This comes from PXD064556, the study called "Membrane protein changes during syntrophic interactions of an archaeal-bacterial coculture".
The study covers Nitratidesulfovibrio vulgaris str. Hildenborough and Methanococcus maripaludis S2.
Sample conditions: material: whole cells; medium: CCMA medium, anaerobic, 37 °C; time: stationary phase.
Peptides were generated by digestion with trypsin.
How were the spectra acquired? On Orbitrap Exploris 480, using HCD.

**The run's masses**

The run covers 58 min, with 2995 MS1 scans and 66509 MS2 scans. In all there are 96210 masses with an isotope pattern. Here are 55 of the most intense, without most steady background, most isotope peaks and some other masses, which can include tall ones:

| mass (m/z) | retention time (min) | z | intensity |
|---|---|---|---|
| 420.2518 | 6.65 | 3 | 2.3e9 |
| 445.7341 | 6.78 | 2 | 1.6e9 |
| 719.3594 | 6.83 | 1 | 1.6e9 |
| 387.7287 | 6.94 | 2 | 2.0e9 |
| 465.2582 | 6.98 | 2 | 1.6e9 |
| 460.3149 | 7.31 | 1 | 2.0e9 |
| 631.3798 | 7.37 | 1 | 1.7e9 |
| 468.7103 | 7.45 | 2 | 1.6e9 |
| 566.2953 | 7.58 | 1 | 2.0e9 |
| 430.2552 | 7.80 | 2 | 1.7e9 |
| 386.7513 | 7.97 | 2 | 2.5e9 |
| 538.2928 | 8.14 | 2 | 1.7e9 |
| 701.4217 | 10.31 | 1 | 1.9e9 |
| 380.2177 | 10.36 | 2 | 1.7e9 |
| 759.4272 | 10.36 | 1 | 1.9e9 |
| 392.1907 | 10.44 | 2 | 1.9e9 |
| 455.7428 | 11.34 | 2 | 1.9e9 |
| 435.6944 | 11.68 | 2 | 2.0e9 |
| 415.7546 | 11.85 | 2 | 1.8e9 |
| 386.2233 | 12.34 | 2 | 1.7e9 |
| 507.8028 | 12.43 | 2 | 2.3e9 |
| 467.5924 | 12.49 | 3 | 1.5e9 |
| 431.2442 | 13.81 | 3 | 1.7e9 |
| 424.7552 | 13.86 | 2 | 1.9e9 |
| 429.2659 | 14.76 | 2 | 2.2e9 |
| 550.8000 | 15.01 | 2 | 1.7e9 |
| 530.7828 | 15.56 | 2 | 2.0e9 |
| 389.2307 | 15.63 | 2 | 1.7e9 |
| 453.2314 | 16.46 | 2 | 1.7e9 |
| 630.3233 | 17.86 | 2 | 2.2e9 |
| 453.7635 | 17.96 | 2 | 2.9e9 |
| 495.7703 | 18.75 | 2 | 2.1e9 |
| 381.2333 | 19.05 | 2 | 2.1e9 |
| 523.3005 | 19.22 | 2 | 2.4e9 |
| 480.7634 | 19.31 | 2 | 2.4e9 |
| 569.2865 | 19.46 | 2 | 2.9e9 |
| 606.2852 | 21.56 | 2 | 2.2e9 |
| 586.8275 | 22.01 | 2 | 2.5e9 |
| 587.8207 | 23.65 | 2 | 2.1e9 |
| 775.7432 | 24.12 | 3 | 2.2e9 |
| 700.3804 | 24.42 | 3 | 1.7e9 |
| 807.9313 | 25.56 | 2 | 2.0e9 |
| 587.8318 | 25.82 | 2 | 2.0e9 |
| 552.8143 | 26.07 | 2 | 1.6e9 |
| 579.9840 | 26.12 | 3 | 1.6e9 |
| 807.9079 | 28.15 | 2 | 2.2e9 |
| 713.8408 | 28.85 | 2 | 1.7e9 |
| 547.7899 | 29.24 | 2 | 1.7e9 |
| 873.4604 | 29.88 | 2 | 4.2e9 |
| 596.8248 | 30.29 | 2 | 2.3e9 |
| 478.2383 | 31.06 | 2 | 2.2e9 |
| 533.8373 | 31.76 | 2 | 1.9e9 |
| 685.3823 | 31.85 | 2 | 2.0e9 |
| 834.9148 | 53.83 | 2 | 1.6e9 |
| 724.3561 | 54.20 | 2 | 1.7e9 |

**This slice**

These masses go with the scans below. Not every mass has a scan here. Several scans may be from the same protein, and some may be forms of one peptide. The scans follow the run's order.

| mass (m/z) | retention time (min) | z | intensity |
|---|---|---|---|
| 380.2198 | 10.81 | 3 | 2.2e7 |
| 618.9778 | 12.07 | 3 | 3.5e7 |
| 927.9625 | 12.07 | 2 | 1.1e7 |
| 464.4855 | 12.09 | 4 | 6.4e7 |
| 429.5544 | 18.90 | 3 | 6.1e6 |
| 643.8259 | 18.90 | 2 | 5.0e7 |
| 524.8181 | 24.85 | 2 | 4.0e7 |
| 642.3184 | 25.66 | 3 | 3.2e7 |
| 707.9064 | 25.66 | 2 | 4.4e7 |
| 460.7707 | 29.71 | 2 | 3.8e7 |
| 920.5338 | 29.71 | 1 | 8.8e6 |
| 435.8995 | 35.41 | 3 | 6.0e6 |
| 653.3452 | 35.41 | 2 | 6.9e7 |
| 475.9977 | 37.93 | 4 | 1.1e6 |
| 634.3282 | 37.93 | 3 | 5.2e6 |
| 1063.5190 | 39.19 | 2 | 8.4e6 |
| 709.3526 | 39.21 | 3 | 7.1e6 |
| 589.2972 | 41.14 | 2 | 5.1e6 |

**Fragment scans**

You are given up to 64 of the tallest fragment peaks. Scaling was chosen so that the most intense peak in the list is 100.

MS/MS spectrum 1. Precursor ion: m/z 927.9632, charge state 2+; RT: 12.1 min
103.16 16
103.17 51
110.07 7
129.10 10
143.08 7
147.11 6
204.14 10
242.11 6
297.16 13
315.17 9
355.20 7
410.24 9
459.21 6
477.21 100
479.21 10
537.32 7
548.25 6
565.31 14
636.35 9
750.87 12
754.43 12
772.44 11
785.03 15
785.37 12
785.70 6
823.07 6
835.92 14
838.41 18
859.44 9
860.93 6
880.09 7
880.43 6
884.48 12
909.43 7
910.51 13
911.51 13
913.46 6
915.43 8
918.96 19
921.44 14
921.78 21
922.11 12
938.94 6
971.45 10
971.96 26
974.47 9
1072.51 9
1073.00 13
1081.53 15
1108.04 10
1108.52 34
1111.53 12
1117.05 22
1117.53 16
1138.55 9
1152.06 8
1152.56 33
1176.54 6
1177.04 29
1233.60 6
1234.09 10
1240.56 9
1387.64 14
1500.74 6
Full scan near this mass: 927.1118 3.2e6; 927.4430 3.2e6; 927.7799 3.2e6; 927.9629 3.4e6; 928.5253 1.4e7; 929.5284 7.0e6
Peptide candidates:
* SPGIIFEHDSGKTHSSR, confident, 99%
Source protein: DNA-directed RNA polymerase subunit beta (rpoB, Q727C7, Nitratidesulfovibrio vulgaris)
Identified fragments: 859.44 y_8; 974.47 y_9; 1111.53 y_10; 1240.56 y_11; 1387.64 y_12; 1500.74 y_13; 750.87 y_13 2+; 835.92 y_15 2+; 242.11 b_3; 355.20 b_4; 918.96 precursor-H2O 2+; 110.07 Imm-H

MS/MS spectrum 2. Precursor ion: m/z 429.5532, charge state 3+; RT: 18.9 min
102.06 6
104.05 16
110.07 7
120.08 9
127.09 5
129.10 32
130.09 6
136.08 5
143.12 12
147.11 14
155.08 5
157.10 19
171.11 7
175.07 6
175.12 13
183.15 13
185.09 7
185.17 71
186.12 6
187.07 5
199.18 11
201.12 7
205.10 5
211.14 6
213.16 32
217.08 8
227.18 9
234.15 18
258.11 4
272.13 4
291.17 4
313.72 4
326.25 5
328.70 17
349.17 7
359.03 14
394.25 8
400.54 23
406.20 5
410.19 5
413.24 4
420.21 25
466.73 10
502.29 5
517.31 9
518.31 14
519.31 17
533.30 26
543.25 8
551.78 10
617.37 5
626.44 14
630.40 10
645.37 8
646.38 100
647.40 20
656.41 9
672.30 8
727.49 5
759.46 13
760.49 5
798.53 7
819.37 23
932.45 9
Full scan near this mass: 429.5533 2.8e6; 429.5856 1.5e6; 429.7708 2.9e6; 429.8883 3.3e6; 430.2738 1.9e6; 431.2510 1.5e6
Against scan 1, the neutral mass is about 568.27 Da lighter. Shifted by that mass: that scan's y_8 to 291.17 (y_3 here), y_9 to 406.20 (y_4 here), y_10 to 543.25 (y_5 here), y_12 to 819.37 (y_7 here), y_13 to 932.45 (y_8 here).
Peptide candidates:
* SPGIIFEHDSGK, confident, 99%
Source protein: DNA-directed RNA polymerase subunit beta (rpoB, Q727C7, Nitratidesulfovibrio vulgaris)
Identified fragments: 147.11 y_1; 291.17 y_3; 406.20 y_4; 543.25 y_5; 272.13 y_5 2+; 672.30 y_6; 819.37 y_7; 410.19 y_7 2+; 932.45 y_8; 466.73 y_8 2+; 551.78 y_10 2+; 400.54 y_11 3+; 185.09 b_2; 129.10 y_1-H2O; 130.09 y_1-NH3; 186.12 y_2-H2O; 157.10 a_2; 102.06 Imm-E; 110.07 Imm-H; 120.08 Imm-F

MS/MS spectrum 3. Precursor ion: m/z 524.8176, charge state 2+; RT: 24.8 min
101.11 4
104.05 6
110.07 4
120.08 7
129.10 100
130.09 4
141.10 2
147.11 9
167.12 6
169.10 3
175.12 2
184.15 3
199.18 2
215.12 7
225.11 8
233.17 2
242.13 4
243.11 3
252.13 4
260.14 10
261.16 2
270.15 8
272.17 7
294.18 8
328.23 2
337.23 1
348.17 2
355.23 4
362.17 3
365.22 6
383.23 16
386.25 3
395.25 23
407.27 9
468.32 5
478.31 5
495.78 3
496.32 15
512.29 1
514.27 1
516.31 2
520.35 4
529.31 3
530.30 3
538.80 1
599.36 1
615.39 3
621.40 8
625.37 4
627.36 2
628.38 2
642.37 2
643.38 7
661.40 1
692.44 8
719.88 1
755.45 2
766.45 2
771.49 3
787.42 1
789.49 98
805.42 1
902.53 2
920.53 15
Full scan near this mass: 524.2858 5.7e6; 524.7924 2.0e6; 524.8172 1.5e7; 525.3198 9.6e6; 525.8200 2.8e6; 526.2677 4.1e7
Peptide candidates:
* KMPATILFK, confident, 99%
Source protein: DNA-directed RNA polymerase subunit beta (rpoB, Q727C7, Nitratidesulfovibrio vulgaris)
Identified fragments: 147.11 y_1; 294.18 y_2; 407.27 y_3; 520.35 y_4; 621.40 y_5; 692.44 y_6; 789.49 y_7; 395.25 y_7 2+; 920.53 y_8; 260.14 b_2; 642.37 b_6; 755.45 b_7; 902.53 b_8; 129.10 y_1-H2O; 130.09 y_1-NH3; 386.25 y_7-H2O 2+; 242.13 b_2-H2O; 243.11 b_2-NH3; 101.11 a_1; 516.31 precursor-NH3 2+; 141.10 internal-PA-CO; 169.10 internal-PA; 233.17 internal-LF-CO; 252.13 internal-PAT-H2O; 261.16 internal-LF; 270.15 internal-PAT; 328.23 internal-TIL; 383.23 internal-PATI; 496.32 internal-PATIL; 643.38 internal-PATILF; 104.05 Imm-M; 120.08 Imm-F

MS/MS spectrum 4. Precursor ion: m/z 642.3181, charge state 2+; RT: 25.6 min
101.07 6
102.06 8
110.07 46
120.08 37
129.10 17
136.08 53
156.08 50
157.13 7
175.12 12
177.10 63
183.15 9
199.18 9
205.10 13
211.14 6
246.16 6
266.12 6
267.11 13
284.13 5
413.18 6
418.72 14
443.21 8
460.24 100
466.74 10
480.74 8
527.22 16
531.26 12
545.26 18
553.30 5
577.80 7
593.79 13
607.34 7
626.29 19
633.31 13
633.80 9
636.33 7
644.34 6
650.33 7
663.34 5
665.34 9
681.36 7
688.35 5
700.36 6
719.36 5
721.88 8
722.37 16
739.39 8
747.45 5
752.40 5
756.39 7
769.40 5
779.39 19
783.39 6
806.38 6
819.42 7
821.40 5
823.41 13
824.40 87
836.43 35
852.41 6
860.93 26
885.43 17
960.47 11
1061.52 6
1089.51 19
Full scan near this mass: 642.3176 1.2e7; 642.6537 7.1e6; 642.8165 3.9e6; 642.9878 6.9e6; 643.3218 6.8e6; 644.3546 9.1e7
Peptide candidates:
* EFYRLDPMGR, probable, 90%
Source protein: DNA-directed RNA polymerase subunit beta (rpoB, Q727C7, Nitratidesulfovibrio vulgaris)
Identified fragments: 175.12 y_1; 460.24 y_4; 688.35 y_6; 577.80 y_9 2+; 824.40 b_6; 443.21 y_4-NH3; 806.38 b_6-H2O; 102.06 a_1; 633.31 precursor-H2O 2+; 633.80 precursor-NH3 2+; 120.08 Imm-F; 136.08 Imm-Y
Likely co-fragmented peptide: GFYDLARHEPLVNEQH (3+, m/z 642.32): 156.08 y_1; 205.10 b_2; 284.13 y_2; 413.18 y_3; 527.22 y_4; 626.29 y_5; 836.43 y_7; 960.47 b_8; 1089.51 b_9

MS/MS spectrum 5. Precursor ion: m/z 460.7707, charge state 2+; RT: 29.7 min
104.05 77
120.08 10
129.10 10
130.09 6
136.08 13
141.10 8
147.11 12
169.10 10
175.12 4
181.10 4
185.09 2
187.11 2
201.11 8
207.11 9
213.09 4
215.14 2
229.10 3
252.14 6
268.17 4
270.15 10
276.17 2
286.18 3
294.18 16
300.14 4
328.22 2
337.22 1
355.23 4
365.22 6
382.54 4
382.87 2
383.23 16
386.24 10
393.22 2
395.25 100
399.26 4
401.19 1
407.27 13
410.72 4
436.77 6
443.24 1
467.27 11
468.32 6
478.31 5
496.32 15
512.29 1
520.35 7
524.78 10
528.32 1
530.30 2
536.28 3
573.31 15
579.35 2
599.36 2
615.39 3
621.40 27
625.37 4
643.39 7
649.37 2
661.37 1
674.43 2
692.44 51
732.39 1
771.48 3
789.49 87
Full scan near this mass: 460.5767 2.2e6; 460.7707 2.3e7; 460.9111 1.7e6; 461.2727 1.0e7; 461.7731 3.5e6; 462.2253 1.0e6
Relative to scan 3, the neutral mass is about 128.09 Da lighter. Recurring here: scan 3's y_1, y_2, y_3, y_4, y_5, y_6, y_7 and y_7 2+.
Peptide candidates:
* MPATILFK, confident, 99%
Source protein: DNA-directed RNA polymerase subunit beta (rpoB, Q727C7, Nitratidesulfovibrio vulgaris)
Identified fragments: 147.11 y_1; 294.18 y_2; 407.27 y_3; 520.35 y_4; 621.40 y_5; 692.44 y_6; 789.49 y_7; 395.25 y_7 2+; 229.10 b_2; 300.14 b_3; 401.19 b_4; 129.10 y_1-H2O; 130.09 y_1-NH3; 276.17 y_2-H2O; 674.43 y_6-H2O; 771.48 y_7-H2O; 386.24 y_7-H2O 2+; 201.11 a_2; 141.10 internal-PA-CO; 169.10 internal-PA; 215.14 internal-TI; 252.14 internal-PAT-H2O; 268.17 internal-ATI-H2O; 270.15 internal-PAT; 286.18 internal-ATI; 328.22 internal-TIL; 383.23 internal-PATI; 399.26 internal-ATIL; 643.39 internal-PATILF; 104.05 Imm-M; 120.08 Imm-F

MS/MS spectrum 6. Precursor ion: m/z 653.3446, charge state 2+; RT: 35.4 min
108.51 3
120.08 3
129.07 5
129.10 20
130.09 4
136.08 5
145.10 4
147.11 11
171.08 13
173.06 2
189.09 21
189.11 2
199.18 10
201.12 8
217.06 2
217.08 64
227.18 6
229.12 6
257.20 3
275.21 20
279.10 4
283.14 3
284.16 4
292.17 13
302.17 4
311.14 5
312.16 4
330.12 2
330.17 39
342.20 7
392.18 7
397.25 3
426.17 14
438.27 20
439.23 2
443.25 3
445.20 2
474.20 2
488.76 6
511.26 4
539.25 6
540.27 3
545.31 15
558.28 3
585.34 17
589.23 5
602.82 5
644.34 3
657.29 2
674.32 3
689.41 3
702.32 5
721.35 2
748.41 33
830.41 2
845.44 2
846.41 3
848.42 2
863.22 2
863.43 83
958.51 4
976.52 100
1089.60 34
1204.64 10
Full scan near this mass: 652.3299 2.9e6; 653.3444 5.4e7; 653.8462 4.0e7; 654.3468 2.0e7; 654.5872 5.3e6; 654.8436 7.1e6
Peptide candidates:
* TDILDYFYKK, confident, 99%
Source protein: DNA-directed RNA polymerase subunit beta (rpoB, Q727C7, Nitratidesulfovibrio vulgaris)
Identified fragments: 147.11 y_1; 275.21 y_2; 438.27 y_3; 585.34 y_4; 748.41 y_5; 863.43 y_6; 976.52 y_7; 488.76 y_7 2+; 1089.60 y_8; 545.31 y_8 2+; 1204.64 y_9; 602.82 y_9 2+; 217.08 b_2; 330.17 b_3; 443.25 b_4; 558.28 b_5; 721.35 b_6; 129.10 y_1-H2O; 130.09 y_1-NH3; 257.20 y_2-H2O; 846.41 y_6-NH3; 958.51 y_7-H2O; 312.16 b_3-H2O; 540.27 b_5-H2O; 189.09 a_2; 302.17 a_3; 644.34 precursor-H2O 2+; 199.18 internal-IL-CO; 201.12 internal-DI-CO; 227.18 internal-IL; 229.12 internal-DI; 279.10 internal-DY; 283.14 internal-YF-CO; 292.17 internal-YK; 311.14 internal-YF; 342.20 internal-DIL; 392.18 internal-LDY; 426.17 internal-DYF; 474.20 internal-YFY; 539.25 internal-LDYF; 589.23 internal-DYFY; 120.08 Imm-F; 136.08 Imm-Y

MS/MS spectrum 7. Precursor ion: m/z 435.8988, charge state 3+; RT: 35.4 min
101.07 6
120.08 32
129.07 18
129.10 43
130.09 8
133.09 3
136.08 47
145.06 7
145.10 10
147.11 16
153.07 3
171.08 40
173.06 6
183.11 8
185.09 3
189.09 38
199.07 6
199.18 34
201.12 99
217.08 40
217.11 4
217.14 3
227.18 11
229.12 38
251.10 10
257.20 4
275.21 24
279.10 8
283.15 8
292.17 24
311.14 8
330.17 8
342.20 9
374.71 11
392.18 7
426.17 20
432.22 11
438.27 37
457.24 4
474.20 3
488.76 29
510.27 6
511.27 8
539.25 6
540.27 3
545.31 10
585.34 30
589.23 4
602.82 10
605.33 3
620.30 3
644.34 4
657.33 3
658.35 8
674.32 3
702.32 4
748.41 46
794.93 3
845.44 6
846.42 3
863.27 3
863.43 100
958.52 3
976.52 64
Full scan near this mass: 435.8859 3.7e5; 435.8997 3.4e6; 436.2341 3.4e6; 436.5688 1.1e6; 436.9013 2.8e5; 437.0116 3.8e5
The same neutral mass as scan 6, in a different charge state and at about the same time. Recurring here: scan 6's y_3, y_4, y_5, y_6, y_7, y_7 2+, y_8 2+ and y_9 2+.
Peptide candidates:
* TDILDYFYKK, confident, 99%
Source protein: DNA-directed RNA polymerase subunit beta (rpoB, Q727C7, Nitratidesulfovibrio vulgaris)
Identified fragments: 147.11 y_1; 275.21 y_2; 438.27 y_3; 585.34 y_4; 748.41 y_5; 374.71 y_5 2+; 863.43 y_6; 432.22 y_6 2+; 976.52 y_7; 488.76 y_7 2+; 545.31 y_8 2+; 602.82 y_9 2+; 217.08 b_2; 330.17 b_3; 129.10 y_1-H2O; 130.09 y_1-NH3; 257.20 y_2-H2O; 199.07 b_2-H2O; 540.27 b_5-H2O; 189.09 a_2; 199.18 internal-IL-CO; 201.12 internal-DI-CO; 227.18 internal-IL; 229.12 internal-DI; 251.10 internal-DY-CO; 279.10 internal-DY; 283.15 internal-YF-CO; 292.17 internal-YK; 311.14 internal-YF; 342.20 internal-DIL; 392.18 internal-LDY; 426.17 internal-DYF; 457.24 internal-DILD; 474.20 internal-YFY; 539.25 internal-LDYF; 589.23 internal-DYFY; 120.08 Imm-F; 136.08 Imm-Y

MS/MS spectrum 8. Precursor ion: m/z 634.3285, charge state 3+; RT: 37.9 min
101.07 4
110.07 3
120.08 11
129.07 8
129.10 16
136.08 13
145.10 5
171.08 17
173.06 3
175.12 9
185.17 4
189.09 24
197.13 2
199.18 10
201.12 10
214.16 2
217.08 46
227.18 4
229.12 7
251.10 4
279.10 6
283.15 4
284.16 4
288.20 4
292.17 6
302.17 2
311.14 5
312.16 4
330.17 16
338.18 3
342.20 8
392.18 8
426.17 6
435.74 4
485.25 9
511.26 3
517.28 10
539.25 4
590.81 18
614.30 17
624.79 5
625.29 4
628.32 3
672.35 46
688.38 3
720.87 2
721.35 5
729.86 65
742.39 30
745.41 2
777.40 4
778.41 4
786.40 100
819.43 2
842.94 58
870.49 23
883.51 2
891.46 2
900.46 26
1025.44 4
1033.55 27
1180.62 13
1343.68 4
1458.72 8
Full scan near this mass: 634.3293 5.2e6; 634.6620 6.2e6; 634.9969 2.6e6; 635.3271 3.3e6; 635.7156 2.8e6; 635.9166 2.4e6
Relative to scan 6, this peptide measures about 595.29 Da heavier. Recurring here: scan 6's b_2, b_3 and b_6. Shifted by that mass: that scan's y_1 to 742.39 (y_5 here), y_2 to 870.49 (y_6 here), y_3 to 1033.55 (y_7 here), y_4 to 1180.62 (y_8 here), y_5 to 1343.68 (y_9 here).
Peptide candidates:
* TDILDYFYKKEFYR, confident, 99%
Source protein: DNA-directed RNA polymerase subunit beta (rpoB, Q727C7, Nitratidesulfovibrio vulgaris)
Identified fragments: 175.12 y_1; 338.18 y_2; 485.25 y_3; 614.30 y_4; 742.39 y_5; 870.49 y_6; 435.74 y_6 2+; 1033.55 y_7; 517.28 y_7 2+; 1180.62 y_8; 590.81 y_8 2+; 1343.68 y_9; 672.35 y_9 2+; 1458.72 y_10; 729.86 y_10 2+; 786.40 y_11 2+; 842.94 y_12 2+; 900.46 y_13 2+; 217.08 b_2; 330.17 b_3; 721.35 b_6; 777.40 y_11-H2O 2+; 891.46 y_13-H2O 2+; 312.16 b_3-H2O; 189.09 a_2; 302.17 a_3; 628.32 precursor-H2O 3+; 199.18 internal-IL-CO; 201.12 internal-DI-CO; 227.18 internal-IL; 229.12 internal-DI; 251.10 internal-DY-CO; 279.10 internal-DY; 283.15 internal-YF-CO; 292.17 internal-YK; 311.14 internal-YF; 342.20 internal-DIL; 392.18 internal-LDY; 426.17 internal-DYF; 539.25 internal-LDYF; 120.08 Imm-F; 136.08 Imm-Y

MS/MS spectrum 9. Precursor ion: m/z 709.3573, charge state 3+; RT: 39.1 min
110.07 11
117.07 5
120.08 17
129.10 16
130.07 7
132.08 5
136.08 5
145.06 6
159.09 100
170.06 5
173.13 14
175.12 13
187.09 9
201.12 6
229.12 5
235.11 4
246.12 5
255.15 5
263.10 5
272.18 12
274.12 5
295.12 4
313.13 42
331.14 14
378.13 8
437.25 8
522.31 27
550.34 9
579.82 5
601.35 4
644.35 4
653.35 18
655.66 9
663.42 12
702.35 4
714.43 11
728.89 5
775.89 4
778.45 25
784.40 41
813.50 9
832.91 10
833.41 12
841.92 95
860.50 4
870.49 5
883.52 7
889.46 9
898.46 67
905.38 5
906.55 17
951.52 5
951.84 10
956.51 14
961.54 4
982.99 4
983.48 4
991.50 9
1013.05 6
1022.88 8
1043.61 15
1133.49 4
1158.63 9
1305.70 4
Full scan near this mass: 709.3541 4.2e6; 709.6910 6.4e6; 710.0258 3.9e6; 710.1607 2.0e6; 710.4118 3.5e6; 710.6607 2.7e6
Peptide candidates:
* GSWLDFDFDHKDILYVR, confident, 99%
Source protein: DNA-directed RNA polymerase subunit beta (rpoB, Q727C7, Nitratidesulfovibrio vulgaris)
Identified fragments: 175.12 y_1; 437.25 y_3; 550.34 y_4; 663.42 y_5; 778.45 y_6; 1043.61 y_8; 522.31 y_8 2+; 1158.63 y_9; 579.82 y_9 2+; 1305.70 y_10; 653.35 y_10 2+; 784.40 y_12 2+; 841.92 y_13 2+; 898.46 y_14 2+; 991.50 y_15 2+; 145.06 b_2; 331.14 b_3; 644.35 y_10-H2O 2+; 702.35 y_11-NH3 2+; 775.89 y_12-NH3 2+; 832.91 y_13-H2O 2+; 833.41 y_13-NH3 2+; 889.46 y_14-H2O 2+; 982.99 y_15-NH3 2+; 313.13 b_3-H2O; 117.07 a_2; 201.12 internal-LD-CO; 229.12 internal-LD; 235.11 internal-DF-CO; 246.12 internal-SW-CO; 263.10 internal-DF; 274.12 internal-SW; 378.13 internal-DFD; 110.07 Imm-H; 120.08 Imm-F; 136.08 Imm-Y; 159.09 Imm-W
Likely co-fragmented peptide: FRTPVLVLGDAIVGQMKEPVTPWKR (4+, m/z 710.16): 601.35 b_5; 714.43 b_6; 813.50 b_7; 883.52 y_7

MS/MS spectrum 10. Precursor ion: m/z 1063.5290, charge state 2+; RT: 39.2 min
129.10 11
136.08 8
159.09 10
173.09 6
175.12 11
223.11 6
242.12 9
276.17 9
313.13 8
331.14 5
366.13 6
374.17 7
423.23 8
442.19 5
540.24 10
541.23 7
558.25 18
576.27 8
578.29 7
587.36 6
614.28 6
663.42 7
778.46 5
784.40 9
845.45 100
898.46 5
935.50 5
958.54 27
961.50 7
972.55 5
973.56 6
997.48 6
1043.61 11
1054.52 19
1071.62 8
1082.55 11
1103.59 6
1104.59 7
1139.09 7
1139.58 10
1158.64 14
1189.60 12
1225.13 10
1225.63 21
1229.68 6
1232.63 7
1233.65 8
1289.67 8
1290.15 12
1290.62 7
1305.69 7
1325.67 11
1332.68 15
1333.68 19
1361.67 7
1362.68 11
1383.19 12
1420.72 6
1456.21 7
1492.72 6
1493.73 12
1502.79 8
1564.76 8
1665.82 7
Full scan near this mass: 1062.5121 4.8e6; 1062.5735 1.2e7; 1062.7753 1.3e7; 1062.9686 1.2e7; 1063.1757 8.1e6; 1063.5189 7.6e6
The same neutral mass as scan 9, at another charge and at about the same time. The peaks in common include scan 9's y_1, y_5, y_6, y_8, y_9, y_10, y_12 2+ and y_14 2+.
Peptide candidates:
* GSWLDFDFDHKDILYVR, confident, 99%
Source protein: DNA-directed RNA polymerase subunit beta (rpoB, Q727C7, Nitratidesulfovibrio vulgaris)
Identified fragments: 175.12 y_1; 663.42 y_5; 778.46 y_6; 1043.61 y_8; 1158.64 y_9; 1305.69 y_10; 1420.72 y_11; 784.40 y_12 2+; 898.46 y_14 2+; 331.14 b_3; 1665.82 y_13-NH3; 313.13 b_3-H2O; 541.23 b_5-H2O; 1054.52 precursor-H2O 2+; 136.08 Imm-Y; 159.09 Imm-W
Likely co-fragmented peptide: TGETATAMEEMNATVLEVAR (2+, m/z 1062.51): 972.55 y_9; 1103.59 y_10; 1232.63 y_11; 1361.67 y_12; 1492.72 y_13

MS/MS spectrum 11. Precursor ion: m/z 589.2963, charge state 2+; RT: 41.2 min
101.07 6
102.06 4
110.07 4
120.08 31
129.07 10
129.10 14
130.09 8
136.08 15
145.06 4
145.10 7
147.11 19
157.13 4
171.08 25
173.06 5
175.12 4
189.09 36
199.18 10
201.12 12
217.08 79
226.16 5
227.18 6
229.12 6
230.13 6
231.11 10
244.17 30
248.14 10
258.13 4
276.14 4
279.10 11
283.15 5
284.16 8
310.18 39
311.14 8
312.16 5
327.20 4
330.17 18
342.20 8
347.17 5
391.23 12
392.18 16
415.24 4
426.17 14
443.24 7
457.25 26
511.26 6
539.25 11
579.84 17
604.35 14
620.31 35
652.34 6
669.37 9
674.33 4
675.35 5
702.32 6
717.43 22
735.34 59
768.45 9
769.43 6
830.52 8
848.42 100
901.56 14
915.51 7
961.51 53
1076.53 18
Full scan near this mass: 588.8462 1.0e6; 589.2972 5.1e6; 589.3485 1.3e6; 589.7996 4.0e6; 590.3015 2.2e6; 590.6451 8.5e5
Relative to scan 7, the neutral mass is about 128.10 Da lighter. Recurring here: that scan's b_2, b_3 and y_1. Shifted by that mass: that scan's y_3 to 310.18 (y_2 here), y_4 to 457.25 (y_3 here), y_5 to 620.31 (y_4 here), y_6 to 735.34 (y_5 here), y_7 to 848.42 (y_6 here).
Peptide candidates:
* TDILDYFYK, confident, 99%
Source protein: DNA-directed RNA polymerase subunit beta (rpoB, Q727C7, Nitratidesulfovibrio vulgaris)
Identified fragments: 147.11 y_1; 310.18 y_2; 457.25 y_3; 620.31 y_4; 735.34 y_5; 848.42 y_6; 961.51 y_7; 1076.53 y_8; 217.08 b_2; 330.17 b_3; 129.10 y_1-H2O; 130.09 y_1-NH3; 312.16 b_3-H2O; 189.09 a_2; 199.18 internal-IL-CO; 201.12 internal-DI-CO; 227.18 internal-IL; 229.12 internal-DI; 279.10 internal-DY; 283.15 internal-YF-CO; 311.14 internal-YF; 342.20 internal-DIL; 392.18 internal-LDY; 426.17 internal-DYF; 539.25 internal-LDYF; 120.08 Imm-F; 136.08 Imm-Y
Likely co-fragmented peptide: QFALLNVFPK (2+, m/z 588.85): 244.17 y_2; 276.14 b_2; 347.17 b_3; 391.23 y_3; 604.35 y_5; 717.43 y_6; 830.52 y_7; 901.56 y_8

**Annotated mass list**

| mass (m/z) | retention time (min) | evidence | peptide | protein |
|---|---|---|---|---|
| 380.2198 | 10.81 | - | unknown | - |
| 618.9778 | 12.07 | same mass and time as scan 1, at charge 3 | SPGIIFEHDSGKTHSSR | rpoB |
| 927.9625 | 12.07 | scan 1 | SPGIIFEHDSGKTHSSR | rpoB |
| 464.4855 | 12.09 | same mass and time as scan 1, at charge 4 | SPGIIFEHDSGKTHSSR | rpoB |
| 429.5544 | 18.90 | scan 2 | SPGIIFEHDSGK | rpoB |
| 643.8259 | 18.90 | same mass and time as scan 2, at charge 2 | SPGIIFEHDSGK | rpoB |
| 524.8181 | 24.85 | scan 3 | KMPATILFK | rpoB |
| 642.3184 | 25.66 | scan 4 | EFYRLDPMGR | rpoB |
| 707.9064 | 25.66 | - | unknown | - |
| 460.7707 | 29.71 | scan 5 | MPATILFK | rpoB |
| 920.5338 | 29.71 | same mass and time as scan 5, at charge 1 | MPATILFK | rpoB |
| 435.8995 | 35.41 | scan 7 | TDILDYFYKK | rpoB |
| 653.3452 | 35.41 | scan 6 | TDILDYFYKK | rpoB |
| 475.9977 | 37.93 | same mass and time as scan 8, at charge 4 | TDILDYFYKKEFYR | rpoB |
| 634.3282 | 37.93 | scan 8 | TDILDYFYKKEFYR | rpoB |
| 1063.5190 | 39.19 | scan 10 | GSWLDFDFDHKDILYVR | rpoB |
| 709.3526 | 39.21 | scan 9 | GSWLDFDFDHKDILYVR | rpoB |
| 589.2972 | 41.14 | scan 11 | TDILDYFYK | rpoB |

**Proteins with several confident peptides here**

- Scans 1, 2, 3, 4, 5, 6, 7, 8, 9, 10 and 11: 9 peptides of DNA-directed RNA polymerase subunit beta (rpoB, Q727C7, Nitratidesulfovibrio vulgaris). These scans cover residues 150-166, 179-195, 201-209 and 216-235 of its 1372 residues.